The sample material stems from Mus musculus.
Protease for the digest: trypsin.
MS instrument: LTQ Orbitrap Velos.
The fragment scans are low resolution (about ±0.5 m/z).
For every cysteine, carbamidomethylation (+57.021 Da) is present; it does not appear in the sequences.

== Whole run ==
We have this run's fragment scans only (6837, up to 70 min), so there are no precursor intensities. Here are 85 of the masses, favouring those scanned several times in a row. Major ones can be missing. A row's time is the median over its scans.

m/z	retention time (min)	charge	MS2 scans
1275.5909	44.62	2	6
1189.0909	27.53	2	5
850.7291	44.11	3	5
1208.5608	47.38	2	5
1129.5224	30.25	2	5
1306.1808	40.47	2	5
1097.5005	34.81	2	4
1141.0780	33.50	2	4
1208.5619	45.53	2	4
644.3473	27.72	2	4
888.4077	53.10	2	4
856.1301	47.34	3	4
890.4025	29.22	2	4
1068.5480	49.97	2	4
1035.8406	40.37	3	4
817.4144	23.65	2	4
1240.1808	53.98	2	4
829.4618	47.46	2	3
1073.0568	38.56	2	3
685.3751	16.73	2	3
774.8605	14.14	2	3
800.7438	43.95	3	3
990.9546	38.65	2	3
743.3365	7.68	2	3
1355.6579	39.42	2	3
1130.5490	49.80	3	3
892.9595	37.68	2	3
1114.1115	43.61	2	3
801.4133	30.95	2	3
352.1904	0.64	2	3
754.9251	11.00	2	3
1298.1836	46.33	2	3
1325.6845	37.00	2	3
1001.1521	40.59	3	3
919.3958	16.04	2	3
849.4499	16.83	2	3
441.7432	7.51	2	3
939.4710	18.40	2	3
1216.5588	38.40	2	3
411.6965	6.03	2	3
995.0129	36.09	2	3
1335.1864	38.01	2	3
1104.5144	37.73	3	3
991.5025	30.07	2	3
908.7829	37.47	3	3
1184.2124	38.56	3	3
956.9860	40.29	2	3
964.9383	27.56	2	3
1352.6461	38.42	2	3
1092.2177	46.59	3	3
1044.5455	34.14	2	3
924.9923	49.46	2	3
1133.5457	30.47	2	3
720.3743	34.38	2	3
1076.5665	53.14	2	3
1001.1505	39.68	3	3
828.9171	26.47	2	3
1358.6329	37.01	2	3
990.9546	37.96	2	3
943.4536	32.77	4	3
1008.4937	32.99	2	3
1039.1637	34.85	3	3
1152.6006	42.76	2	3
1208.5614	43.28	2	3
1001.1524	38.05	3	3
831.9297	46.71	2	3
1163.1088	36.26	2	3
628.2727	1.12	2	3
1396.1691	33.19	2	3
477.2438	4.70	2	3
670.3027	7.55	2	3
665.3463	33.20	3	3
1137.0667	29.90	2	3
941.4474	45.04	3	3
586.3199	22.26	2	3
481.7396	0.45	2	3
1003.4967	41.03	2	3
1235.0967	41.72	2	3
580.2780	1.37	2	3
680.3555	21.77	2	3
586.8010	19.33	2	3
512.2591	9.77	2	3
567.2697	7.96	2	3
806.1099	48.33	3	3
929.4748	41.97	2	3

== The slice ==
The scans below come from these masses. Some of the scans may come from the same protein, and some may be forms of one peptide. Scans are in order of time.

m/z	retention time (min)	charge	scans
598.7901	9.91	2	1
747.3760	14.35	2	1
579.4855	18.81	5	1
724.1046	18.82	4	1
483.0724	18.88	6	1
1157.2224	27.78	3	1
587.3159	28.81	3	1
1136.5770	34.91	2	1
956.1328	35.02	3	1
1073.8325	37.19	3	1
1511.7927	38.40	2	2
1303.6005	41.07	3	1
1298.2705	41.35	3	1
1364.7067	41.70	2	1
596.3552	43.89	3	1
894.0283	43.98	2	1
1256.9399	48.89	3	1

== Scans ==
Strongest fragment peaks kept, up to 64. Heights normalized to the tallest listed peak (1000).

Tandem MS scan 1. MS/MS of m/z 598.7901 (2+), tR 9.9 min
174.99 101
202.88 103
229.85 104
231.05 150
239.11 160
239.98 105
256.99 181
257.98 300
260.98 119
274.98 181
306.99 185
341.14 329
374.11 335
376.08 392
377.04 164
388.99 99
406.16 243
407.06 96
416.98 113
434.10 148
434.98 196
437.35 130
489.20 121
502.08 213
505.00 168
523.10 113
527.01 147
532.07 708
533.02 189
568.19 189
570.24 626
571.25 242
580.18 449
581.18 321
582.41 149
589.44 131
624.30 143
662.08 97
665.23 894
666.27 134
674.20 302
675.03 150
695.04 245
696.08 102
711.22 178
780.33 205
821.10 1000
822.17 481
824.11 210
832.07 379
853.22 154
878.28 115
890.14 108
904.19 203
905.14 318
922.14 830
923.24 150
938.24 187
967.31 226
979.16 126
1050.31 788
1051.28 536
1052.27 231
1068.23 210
Ranked matches:
#1 MERDAAFTQK - 0.99
Protein: Complexin-4 (Cplx4, Q80WM3)
Peak annotations:
y2	274.98
y3	376.08
y4	523.10
y6	665.23
y7	780.33
b2	260.98
b3	416.98
b4	532.07
b6	674.20
b7	821.10
b8	922.14
b9	1050.31
y2-H2O	256.99
y2-NH3	257.98
b8-H2O	904.19
a3	388.99
b4 13C	533.02
y6 13C	666.27
b6 13C	675.03
b7 13C	822.17
b8 13C	923.24
b9 13C	1051.28

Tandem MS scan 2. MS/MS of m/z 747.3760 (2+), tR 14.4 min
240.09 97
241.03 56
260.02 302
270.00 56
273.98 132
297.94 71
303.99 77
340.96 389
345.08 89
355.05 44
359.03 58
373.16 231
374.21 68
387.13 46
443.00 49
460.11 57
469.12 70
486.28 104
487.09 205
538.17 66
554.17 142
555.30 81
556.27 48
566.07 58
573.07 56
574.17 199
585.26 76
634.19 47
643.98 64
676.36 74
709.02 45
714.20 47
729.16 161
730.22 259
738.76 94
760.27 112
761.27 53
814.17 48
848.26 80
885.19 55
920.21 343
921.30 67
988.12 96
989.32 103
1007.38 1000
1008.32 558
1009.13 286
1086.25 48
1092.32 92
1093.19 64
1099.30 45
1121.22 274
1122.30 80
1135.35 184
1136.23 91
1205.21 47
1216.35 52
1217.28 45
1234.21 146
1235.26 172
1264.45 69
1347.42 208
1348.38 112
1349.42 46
Ranked matches:
#1 AASEKSCNCLLLK - 0.99
Protein: Alpha-enolase (Eno1, P17182)
Peak annotations:
y2	260.02
y3	373.16
y4	486.28
y6	760.27
y7	920.21
y8	1007.38
y9	1135.35
y10	1264.45
y11++	676.36
b4	359.03
b5	487.09
b6	574.17
b8	848.26
b10	1121.22
b11	1234.21
b12	1347.42
y3-H2O	355.05
y8-H2O	989.32
b4-H2O	340.96
b11-H2O	1216.35
y3 13C	374.21
y6 13C	761.27
y7 13C	921.30
b10 13C	1122.30
y9 13C	1136.23
b12 13C	1348.38

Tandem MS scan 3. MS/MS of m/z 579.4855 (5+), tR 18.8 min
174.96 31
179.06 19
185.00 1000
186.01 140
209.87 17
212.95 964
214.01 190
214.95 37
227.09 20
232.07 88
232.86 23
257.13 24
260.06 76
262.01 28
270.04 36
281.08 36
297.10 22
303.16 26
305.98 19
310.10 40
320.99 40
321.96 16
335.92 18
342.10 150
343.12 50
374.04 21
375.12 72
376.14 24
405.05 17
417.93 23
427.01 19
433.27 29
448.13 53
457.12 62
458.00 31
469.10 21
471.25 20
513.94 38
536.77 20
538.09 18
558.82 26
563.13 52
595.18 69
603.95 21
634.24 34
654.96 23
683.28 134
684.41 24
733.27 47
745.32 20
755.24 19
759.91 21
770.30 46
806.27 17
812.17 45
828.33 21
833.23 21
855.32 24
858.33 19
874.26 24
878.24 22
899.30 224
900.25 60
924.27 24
Ranked matches:
#1 VLEDFVEIHGKHNERQDDHGYISR - 0.99
Protein: Alpha-crystallin A chain (Cryaa, P24622)
Peak annotations:
y1	174.96
y2	262.01
y3	375.12
y5	595.18
y12++	745.32
b2	212.95
b3	342.10
b4	457.12
b11++	634.24
b13++	759.91
b17+++	683.28
a2	185.00
y3 13C	376.14

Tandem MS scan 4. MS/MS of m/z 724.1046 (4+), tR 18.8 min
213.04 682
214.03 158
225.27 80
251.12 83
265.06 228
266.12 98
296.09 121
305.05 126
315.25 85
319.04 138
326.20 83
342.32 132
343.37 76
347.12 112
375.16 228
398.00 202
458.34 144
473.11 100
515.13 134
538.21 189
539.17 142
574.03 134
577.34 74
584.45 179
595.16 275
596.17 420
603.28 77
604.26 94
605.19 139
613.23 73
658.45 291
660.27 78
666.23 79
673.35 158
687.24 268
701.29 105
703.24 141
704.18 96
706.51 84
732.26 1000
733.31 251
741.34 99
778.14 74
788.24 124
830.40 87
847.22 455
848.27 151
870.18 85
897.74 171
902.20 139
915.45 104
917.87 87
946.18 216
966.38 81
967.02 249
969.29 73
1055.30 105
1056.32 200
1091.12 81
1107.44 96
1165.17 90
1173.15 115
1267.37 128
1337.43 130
The same neutral mass as scan 3, at another charge and at about the same time. The peaks in common include scan 3's b2, y3 and y5.
Ranked matches:
#1 VLEDFVEIHGKHNERQDDHGYISR - 0.99
Protein: Alpha-crystallin A chain (Cryaa, P24622)
Peak annotations:
y3	375.16
y4	538.21
y5	595.16
y6	732.26
y7	847.22
b2	213.04
b5	604.26
b6	703.24
y5-H2O	577.34
y6 13C	733.31
y7 13C	848.27

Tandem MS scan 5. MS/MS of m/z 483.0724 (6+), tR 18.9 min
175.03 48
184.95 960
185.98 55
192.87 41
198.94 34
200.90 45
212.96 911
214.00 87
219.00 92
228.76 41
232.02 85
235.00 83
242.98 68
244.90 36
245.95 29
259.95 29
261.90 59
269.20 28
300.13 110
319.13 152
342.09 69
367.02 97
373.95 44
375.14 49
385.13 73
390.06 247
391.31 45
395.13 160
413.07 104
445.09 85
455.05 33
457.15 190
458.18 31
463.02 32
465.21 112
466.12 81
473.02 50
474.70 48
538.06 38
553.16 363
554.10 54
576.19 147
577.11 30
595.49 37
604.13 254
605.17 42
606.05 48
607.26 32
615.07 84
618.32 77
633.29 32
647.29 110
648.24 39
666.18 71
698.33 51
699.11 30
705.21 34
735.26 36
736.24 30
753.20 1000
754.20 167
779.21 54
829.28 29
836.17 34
Same neutral mass as scan 3, at another charge and at about the same time. Shared peaks include scan 3's b2, b3, b4, y1, y2 and y3.
Ranked matches:
#1 VLEDFVEIHGKHNERQDDHGYISR - 0.90
Protein: Alpha-crystallin A chain (Cryaa, P24622)
Peak annotations:
y1	175.03
y2	261.90
y3	375.14
y4	538.06
b2	212.96
b3	342.09
b4	457.15
b5	604.13
y7-H2O	829.28
a2	184.95
a5	576.19
b4 13C	458.18
b5 13C	605.17

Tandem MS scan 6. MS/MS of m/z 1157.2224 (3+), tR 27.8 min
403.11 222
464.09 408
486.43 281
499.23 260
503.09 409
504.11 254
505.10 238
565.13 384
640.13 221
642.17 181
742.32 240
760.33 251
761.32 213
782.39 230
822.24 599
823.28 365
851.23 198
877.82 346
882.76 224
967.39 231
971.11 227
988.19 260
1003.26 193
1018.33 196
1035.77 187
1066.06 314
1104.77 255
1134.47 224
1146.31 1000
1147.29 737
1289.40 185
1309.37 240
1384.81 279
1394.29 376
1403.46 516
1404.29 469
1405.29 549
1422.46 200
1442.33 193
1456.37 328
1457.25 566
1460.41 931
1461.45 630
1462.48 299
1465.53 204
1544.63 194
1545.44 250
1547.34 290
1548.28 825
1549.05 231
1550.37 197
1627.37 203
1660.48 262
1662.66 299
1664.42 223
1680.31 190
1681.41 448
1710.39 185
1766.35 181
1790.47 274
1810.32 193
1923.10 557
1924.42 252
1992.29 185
Ranked matches:
#1 IIIFEQENFQGHSHELSGPCPNLKETGMEK - 0.90
Protein: Beta-crystallin B2 (Crybb2, P62696)
Peak annotations:
y4	464.09
y5	565.13
y7	822.24
y10	1146.31
y12	1403.46
y13	1460.41
y14	1547.34
y15	1660.48
y20++	1104.77
b9	1134.47
b12	1456.37
y11-NH3	1289.40
b14-H2O or b29++	1662.66
y7 13C	823.28
y10 13C	1147.29
y12 13C	1404.29
y13 13C	1461.45

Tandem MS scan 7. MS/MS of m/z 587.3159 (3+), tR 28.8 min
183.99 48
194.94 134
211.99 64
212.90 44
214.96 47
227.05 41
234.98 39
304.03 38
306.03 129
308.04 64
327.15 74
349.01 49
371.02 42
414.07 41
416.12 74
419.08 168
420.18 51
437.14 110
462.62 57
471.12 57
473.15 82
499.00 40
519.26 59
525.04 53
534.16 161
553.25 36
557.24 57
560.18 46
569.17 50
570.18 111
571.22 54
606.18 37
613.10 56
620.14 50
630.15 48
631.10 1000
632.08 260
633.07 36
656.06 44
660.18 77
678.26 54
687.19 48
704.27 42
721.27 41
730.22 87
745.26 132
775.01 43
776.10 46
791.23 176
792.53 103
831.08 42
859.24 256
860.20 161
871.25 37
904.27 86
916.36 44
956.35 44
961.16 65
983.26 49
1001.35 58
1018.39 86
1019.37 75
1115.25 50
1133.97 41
Ranked matches: no peptide assigned

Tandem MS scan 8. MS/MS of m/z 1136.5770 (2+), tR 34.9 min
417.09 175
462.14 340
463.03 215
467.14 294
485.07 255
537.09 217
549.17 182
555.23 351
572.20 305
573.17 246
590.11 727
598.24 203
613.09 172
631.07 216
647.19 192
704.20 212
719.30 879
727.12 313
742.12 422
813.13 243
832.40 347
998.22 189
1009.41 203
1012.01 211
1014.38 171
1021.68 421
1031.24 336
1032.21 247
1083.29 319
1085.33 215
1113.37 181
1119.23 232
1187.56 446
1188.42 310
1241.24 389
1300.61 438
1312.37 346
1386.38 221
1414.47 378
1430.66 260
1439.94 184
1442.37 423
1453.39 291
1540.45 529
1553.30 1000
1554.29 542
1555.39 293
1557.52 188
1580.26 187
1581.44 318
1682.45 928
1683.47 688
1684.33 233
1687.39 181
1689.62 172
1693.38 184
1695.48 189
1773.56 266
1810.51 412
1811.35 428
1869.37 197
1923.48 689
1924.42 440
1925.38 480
Ranked matches:
#1 MVPEEEQELRAQLEQLTTK - 0.99
Protein: Retinaldehyde-binding protein 1 (Rlbp1, Q9Z275)
Peak annotations:
y4	462.14
y5	590.11
y6	719.30
y7	832.40
y9	1031.24
y10	1187.56
y11	1300.61
y13	1557.52
y17++	1021.68
b9	1085.33
b10	1241.24
b11	1312.37
b13	1553.30
b14	1682.45
b15	1810.51
b16	1923.48
y9-NH3	1014.38
y9 13C	1032.21
y10 13C	1188.42
b13 13C	1554.29
b14 13C	1683.47
b15 13C	1811.35
b16 13C	1924.42

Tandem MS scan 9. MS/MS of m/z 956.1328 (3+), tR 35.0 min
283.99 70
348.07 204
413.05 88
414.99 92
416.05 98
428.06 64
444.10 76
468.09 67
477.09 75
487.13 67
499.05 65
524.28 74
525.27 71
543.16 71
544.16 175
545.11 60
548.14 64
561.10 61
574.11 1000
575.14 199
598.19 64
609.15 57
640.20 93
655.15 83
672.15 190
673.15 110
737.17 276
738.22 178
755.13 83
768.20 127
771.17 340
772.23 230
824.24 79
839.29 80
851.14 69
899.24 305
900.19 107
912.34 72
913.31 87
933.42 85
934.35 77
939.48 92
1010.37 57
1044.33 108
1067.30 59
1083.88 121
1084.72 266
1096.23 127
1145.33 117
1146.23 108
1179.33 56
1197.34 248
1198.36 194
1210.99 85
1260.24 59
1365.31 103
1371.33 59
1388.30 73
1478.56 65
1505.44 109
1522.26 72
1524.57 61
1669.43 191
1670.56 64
Ranked matches:
#1 MPWEQVQGQLPALQDTGHLYPESGGK - 0.99
Protein: Isoform 2 of C-terminal-binding protein 2 (Ctbp2, P56546-2) (or a close relative)
Peak annotations:
y4	348.07
y5	477.09
y6	574.11
y7	737.17
y10	1044.33
y11	1145.33
b3	414.99
b4	544.16
b5	672.15
b6	771.17
b7	899.24
b10	1197.34
b13	1478.56
b5-NH3	655.15
b9-NH3	1067.30
b10-H2O	1179.33
b4 13C	545.11
y6 13C	575.14
b7 13C	900.19
b10 13C	1198.36

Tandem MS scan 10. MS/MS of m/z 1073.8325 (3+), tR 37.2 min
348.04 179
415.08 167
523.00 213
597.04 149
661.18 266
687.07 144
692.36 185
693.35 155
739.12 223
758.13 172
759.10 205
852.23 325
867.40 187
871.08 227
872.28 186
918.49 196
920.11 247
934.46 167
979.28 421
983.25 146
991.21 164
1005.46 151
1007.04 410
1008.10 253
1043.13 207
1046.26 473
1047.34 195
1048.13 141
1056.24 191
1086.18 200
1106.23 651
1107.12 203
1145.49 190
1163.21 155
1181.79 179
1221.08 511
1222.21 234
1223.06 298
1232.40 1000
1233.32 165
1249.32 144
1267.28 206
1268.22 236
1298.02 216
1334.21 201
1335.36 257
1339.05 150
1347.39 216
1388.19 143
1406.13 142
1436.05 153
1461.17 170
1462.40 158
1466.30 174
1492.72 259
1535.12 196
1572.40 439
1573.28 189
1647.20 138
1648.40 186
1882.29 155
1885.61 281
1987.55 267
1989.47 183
Ranked matches:
#1 SCCDYALHVDITHWNDSVKQEVQSLSK - 0.99
Protein: Dihydropyrimidinase-related protein 3 (Dpysl3, Q62188)
Peak annotations:
y6	661.18
y9	1046.26
y10	1145.49
y11	1232.40
y12	1347.39
y16	1885.61
y22++	1267.28
b4	523.00
b8	1007.04
b9	1106.23
b10	1221.08
b11	1334.21
b13	1572.40
b16	1987.55
b17+++	692.36
y16-H2O++	934.46
y21-H2O++	1223.06
b7-H2O	852.23
b8 13C	1008.10
y9 13C	1047.34
b10 13C	1222.21
y11 13C	1233.32
b13 13C	1573.28

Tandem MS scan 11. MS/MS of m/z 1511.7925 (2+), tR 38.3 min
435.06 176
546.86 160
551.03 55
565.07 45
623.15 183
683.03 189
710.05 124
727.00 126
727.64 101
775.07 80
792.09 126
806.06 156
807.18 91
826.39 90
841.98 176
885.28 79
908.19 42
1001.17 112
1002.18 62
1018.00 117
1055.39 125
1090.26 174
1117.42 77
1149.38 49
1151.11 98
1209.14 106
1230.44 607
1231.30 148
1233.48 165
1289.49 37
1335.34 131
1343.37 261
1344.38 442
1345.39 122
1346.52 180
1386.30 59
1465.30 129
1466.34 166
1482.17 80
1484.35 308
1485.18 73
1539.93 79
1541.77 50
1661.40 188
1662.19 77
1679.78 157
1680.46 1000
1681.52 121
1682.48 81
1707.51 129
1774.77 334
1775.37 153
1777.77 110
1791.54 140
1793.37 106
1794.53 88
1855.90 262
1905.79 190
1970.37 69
Ranked matches:
#1 HIADLAGNPEVILPVPAFNVIN[Deamidated]GGSHAGNK - 0.70
#2 HIADLAGNPEVILPVPAFN[Deamidated]VINGGSHAGNK - 0.10
#3 HIADLAGNPEVILPVPAFNVINGGSHAGN[Deamidated]K - 0.05
#4 something else - 0.15
Protein: Alpha-enolase (Eno1, P17182)
Peak annotations (best match):
y8	727.00
y9	841.98
y14	1386.30
y17	1679.78
y19	1905.79
b8	792.09
b11	1117.42
b12	1230.44
b13	1343.37
b15	1539.93
b17	1707.51
y8-NH3	710.05
y18-H2O	1774.77
b8-NH3	775.07
b10-NH3	1001.17
b10-NH3 13C	1002.18
b12 13C	1231.30

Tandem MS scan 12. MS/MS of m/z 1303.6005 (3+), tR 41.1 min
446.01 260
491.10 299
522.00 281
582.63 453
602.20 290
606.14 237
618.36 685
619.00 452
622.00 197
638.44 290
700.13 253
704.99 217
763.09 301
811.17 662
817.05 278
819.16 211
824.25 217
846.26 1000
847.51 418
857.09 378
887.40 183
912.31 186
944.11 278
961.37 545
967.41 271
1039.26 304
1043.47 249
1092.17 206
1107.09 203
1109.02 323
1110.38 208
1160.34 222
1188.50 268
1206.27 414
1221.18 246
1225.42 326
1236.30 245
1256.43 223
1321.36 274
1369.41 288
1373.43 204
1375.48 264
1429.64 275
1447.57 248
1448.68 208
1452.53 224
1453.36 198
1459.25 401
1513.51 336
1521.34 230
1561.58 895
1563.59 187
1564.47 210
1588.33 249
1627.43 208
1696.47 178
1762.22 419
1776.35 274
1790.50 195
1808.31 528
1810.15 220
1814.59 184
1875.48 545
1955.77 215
Ranked matches:
#1 M[Oxidation]VDEDQDEEEEKDSILGQLQNLQNMDLDTIKEK - 0.90
Protein: Complexin-4 (Cplx4, Q80WM3)
Peak annotations:
y5	618.36
y7	846.26
y8	961.37
y9	1092.17
y10	1206.27
y12	1447.57
y13	1561.58
y27++	1588.33
b4	491.10
b5	606.14
b9	1107.09
b10	1236.30
b19++	1110.38
b29++	1696.47
y10-H2O	1188.50
y12-H2O	1429.64
b15-H2O	1790.50
b31-H2O++ or b15	1808.31
y12 13C	1448.68

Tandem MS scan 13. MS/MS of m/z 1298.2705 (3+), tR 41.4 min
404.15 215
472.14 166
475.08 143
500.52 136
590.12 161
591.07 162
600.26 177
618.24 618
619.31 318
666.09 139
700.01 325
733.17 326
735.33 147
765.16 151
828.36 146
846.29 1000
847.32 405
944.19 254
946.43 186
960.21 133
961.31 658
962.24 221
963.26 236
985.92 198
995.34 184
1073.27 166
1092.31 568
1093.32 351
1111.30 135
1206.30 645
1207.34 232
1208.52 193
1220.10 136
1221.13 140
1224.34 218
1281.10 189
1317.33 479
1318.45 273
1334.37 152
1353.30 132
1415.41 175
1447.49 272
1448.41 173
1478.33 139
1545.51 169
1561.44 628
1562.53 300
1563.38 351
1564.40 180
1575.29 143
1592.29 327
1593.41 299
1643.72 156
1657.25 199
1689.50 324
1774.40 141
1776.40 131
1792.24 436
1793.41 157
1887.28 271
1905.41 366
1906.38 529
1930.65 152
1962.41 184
Relative to scan 12, this peptide measures about 15.99 Da lighter. Recurring here: scan 12's y5, y7, y8, y9, y10, y12 and y13. Moved by the same mass: scan 12's b4 to 475.08, b10 to 1220.10.
Ranked matches:
#1 MVDEDQDEEEEKDSILGQLQNLQNMDLDTIKEK - 0.99
Protein: Complexin-4 (Cplx4, Q80WM3)
Peak annotations:
y5	618.24
y6	733.17
y7	846.29
y8	961.31
y9	1092.31
y10	1206.30
y11	1334.37
y12	1447.49
y13	1561.44
y14	1689.50
y16	1930.65
b4	475.08
b10	1220.10
b13	1592.29
b16	1905.41
b17	1962.41
b6-H2O	700.01
b13-NH3	1575.29
y8-NH3 or b16-H2O++	944.19
b15-H2O or y30++	1774.40
y5 13C	619.31
y7 13C	847.32
y8 13C	962.24
y9 13C	1093.32
y10 13C	1207.34
y12 13C	1448.41
y13 13C	1562.53
b13 13C	1593.41
b16 13C	1906.38

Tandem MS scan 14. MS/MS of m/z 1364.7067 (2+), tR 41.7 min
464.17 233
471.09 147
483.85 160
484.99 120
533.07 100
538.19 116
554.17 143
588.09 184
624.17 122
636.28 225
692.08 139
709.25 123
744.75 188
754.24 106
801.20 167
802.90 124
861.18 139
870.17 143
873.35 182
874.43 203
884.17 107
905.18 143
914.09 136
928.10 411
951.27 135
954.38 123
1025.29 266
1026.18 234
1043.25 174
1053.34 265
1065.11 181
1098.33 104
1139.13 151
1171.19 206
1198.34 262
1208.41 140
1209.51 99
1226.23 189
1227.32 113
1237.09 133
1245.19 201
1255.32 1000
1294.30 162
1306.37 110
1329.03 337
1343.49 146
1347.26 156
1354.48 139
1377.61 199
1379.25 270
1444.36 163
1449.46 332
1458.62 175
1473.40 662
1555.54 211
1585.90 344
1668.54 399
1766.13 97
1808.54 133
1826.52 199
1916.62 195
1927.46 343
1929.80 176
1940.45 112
Ranked matches:
#1 GGCEAIVDTGTSLLVGPVEEVKELQK - 0.90
Protein: Cathepsin D (Ctsd, P18242)
Peak annotations:
y7	873.35
y10	1198.34
y11	1255.32
y12	1354.48
b6	588.09
b15	1473.40
b23++	1171.19
b11-H2O	1043.25

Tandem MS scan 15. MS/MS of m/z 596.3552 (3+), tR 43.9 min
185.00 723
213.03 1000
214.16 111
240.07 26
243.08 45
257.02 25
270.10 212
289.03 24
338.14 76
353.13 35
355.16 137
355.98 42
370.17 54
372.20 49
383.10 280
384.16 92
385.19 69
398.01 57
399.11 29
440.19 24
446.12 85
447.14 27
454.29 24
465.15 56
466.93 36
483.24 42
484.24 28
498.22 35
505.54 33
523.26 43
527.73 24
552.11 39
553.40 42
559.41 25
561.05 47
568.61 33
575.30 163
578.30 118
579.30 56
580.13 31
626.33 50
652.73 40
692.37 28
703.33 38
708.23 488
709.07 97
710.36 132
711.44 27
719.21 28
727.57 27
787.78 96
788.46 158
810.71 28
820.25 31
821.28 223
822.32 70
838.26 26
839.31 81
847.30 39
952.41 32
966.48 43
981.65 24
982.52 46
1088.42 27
Ranked matches:
#1 VLGLTLLQKLDFPAMK - 0.99
Protein: Lactoylglutathione lyase (Glo1, Q9CPU0)
Peak annotations:
y4	446.12
y6	708.23
y7	821.28
y14++	787.78
b2	213.03
b3	270.10
b4	383.10
b7	710.36
b9	966.48
b7-H2O	692.37
a2	185.00
a4 or y6++	355.16
b4 13C	384.16
y4 13C	447.14
y6 13C	709.07
b7 13C	711.44
y7 13C	822.32

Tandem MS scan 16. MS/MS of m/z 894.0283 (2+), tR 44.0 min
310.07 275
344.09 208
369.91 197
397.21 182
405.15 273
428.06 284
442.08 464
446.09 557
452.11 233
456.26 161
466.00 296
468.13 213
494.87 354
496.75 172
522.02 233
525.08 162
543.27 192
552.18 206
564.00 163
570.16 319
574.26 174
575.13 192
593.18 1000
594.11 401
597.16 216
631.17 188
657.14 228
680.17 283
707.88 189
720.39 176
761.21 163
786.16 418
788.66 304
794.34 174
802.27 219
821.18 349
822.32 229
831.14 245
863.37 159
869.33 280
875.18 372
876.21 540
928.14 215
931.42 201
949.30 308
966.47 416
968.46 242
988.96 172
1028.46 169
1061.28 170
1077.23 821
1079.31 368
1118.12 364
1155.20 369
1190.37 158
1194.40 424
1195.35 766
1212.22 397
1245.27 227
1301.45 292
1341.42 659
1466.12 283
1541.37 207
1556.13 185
Same neutral mass as scan 15, in a different charge state and at about the same time. The peaks in common include that scan's b9, y4, y6 and y7.
Ranked matches:
#1 VLGLTLLQKLDFPAMK - 0.99
Protein: Lactoylglutathione lyase (Glo1, Q9CPU0)
Peak annotations:
y4	446.09
y5	593.18
y6	707.88
y7	821.18
y8	949.30
y9	1077.23
y10	1190.37
b6	597.16
b9	966.47
b10	1079.31
b11	1194.40
b12	1341.42
y4-H2O	428.06
y5-H2O	575.13
b5-H2O	466.00
y5 13C	594.11
y7 13C	822.32

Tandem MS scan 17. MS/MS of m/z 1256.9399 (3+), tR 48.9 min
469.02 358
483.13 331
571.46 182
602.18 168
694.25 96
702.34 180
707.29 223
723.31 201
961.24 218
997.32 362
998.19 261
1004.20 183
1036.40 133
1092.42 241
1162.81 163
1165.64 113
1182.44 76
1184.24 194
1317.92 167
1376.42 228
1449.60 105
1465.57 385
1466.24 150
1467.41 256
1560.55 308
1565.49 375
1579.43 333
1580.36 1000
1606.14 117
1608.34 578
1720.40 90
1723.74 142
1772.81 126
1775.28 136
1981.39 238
Ranked matches:
#1 VFVHGDDLDGFFQEIDENILPADFGGTLPKYDGK - 0.60
#2 something else - 0.40
Protein: Retinaldehyde-binding protein 1 (Rlbp1, Q9Z275), if the peptide is right
Peak annotations:
y6	707.29
y11	1182.44
y14	1465.57
b4	483.13
b11++	602.18
b29++	1580.36
y9-NH3	961.24
y29-H2O++	1606.14
b27-H2O++	1466.24
a13	1449.60

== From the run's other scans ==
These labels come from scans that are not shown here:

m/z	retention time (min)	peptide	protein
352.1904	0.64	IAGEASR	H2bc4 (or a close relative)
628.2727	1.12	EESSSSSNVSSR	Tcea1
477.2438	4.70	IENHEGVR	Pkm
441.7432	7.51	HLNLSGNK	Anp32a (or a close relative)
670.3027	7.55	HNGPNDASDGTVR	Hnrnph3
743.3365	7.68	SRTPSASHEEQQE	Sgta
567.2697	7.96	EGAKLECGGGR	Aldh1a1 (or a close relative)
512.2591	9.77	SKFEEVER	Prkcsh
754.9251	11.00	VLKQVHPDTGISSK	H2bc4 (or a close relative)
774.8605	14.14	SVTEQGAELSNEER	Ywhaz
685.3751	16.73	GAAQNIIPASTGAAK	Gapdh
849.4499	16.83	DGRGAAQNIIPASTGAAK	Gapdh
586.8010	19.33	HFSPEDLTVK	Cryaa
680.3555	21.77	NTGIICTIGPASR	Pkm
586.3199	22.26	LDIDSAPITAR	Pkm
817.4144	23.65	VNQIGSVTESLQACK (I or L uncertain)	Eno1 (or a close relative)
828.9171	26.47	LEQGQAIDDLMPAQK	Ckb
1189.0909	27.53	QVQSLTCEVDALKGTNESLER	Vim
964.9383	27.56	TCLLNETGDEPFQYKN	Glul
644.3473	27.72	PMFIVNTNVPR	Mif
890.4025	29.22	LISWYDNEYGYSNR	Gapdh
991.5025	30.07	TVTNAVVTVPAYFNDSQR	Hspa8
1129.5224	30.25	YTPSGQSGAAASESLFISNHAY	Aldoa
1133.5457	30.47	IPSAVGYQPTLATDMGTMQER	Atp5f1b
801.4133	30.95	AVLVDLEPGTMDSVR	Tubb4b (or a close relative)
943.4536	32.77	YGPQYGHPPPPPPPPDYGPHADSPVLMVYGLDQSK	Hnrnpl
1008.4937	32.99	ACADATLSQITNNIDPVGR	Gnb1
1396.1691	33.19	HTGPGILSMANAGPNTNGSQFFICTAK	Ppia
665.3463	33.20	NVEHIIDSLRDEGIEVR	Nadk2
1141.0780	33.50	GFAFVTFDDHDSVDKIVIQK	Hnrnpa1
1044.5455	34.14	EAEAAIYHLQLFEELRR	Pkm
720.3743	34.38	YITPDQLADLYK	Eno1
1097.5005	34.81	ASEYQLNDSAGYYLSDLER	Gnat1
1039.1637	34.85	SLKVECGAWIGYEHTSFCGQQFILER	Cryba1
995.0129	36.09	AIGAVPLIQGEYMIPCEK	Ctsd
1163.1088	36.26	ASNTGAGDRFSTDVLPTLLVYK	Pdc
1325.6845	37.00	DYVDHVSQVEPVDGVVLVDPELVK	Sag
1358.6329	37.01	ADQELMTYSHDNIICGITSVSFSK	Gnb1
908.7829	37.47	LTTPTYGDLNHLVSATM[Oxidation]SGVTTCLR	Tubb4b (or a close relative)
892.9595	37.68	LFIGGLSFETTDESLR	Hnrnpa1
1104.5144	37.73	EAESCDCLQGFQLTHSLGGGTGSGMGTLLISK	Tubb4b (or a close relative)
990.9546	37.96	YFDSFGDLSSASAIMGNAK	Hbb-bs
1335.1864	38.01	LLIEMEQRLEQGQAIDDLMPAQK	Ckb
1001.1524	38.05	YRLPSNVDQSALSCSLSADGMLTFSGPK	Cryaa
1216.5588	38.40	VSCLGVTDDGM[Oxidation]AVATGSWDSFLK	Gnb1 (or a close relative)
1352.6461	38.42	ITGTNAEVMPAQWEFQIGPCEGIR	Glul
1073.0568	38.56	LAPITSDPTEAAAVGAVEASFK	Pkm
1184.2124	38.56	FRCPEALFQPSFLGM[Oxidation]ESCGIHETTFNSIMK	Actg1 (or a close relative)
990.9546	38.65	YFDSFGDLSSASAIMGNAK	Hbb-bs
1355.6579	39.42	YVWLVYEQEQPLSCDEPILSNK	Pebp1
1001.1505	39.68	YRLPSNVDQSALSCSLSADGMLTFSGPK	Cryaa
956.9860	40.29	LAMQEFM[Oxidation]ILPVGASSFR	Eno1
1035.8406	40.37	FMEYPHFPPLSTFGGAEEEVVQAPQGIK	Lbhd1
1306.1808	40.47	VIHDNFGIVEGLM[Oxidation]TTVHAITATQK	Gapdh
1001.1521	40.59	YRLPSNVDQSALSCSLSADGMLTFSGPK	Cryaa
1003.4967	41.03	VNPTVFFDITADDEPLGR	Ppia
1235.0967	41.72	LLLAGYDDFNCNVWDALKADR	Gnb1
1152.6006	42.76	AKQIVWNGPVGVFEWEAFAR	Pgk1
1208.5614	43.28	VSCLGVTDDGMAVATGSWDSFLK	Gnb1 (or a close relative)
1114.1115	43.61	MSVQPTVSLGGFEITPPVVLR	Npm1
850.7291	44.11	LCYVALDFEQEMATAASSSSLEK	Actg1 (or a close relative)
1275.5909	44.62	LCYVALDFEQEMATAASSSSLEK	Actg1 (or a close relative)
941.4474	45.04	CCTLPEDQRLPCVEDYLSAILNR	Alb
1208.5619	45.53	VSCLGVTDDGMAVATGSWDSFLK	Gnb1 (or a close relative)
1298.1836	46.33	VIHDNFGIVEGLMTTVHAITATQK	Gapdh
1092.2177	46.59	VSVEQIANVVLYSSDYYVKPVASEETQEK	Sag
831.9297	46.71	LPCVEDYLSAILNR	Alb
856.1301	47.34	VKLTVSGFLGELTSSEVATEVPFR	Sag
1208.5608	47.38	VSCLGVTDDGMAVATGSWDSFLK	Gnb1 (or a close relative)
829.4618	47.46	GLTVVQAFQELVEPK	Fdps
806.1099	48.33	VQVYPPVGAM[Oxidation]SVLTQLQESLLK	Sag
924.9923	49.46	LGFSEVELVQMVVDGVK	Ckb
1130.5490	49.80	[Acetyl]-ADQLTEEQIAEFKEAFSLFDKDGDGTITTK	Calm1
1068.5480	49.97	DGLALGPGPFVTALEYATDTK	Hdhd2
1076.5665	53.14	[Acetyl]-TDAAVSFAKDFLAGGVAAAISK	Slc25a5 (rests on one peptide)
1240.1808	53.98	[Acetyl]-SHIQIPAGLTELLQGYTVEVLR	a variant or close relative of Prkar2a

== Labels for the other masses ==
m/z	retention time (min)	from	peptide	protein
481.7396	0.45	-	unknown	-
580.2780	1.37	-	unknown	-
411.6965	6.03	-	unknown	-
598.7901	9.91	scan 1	MERDAAFTQK	Cplx4
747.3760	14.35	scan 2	AASEKSCNCLLLK	Eno1
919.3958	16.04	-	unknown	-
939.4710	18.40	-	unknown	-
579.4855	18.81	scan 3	VLEDFVEIHGKHNERQDDHGYISR	Cryaa
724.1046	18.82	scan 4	VLEDFVEIHGKHNERQDDHGYISR	Cryaa
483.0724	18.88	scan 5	VLEDFVEIHGKHNERQDDHGYISR	Cryaa
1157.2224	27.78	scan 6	IIIFEQENFQGHSHELSGPCPNLKETGMEK	Crybb2
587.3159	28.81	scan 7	unknown	-
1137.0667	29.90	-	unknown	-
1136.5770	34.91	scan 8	MVPEEEQELRAQLEQLTTK	Rlbp1
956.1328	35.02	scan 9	MPWEQVQGQLPALQDTGHLYPESGGK	Ctbp2 (or a close relative)
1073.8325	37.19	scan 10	SCCDYALHVDITHWNDSVKQEVQSLSK	Dpysl3
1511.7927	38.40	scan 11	HIADLAGNPEVILPVPAFNVIN[Deamidated]GGSHAGNK (site uncertain)	Eno1
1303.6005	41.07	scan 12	M[Oxidation]VDEDQDEEEEKDSILGQLQNLQNMDLDTIKEK	Cplx4
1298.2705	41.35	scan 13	MVDEDQDEEEEKDSILGQLQNLQNMDLDTIKEK	Cplx4
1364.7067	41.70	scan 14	GGCEAIVDTGTSLLVGPVEEVKELQK	Ctsd
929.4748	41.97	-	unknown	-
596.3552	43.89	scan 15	VLGLTLLQKLDFPAMK	Glo1
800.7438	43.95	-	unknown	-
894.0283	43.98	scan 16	VLGLTLLQKLDFPAMK	Glo1
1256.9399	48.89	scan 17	VFVHGDDLDGFFQEIDENILPADFGGTLPKYDGK (uncertain)	Rlbp1, if the peptide is right
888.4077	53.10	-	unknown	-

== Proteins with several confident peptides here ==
- Scans 1, 12 and 13: 2 peptides of Complexin-4 (Cplx4, Q80WM3). These scans cover residues 57-66 and 109-141 of its 160 residues.
- Scans 2 and 11: 2 peptides of Alpha-enolase (Eno1, P17182). These scans cover residues 133-162 and 331-343 of its 434 residues.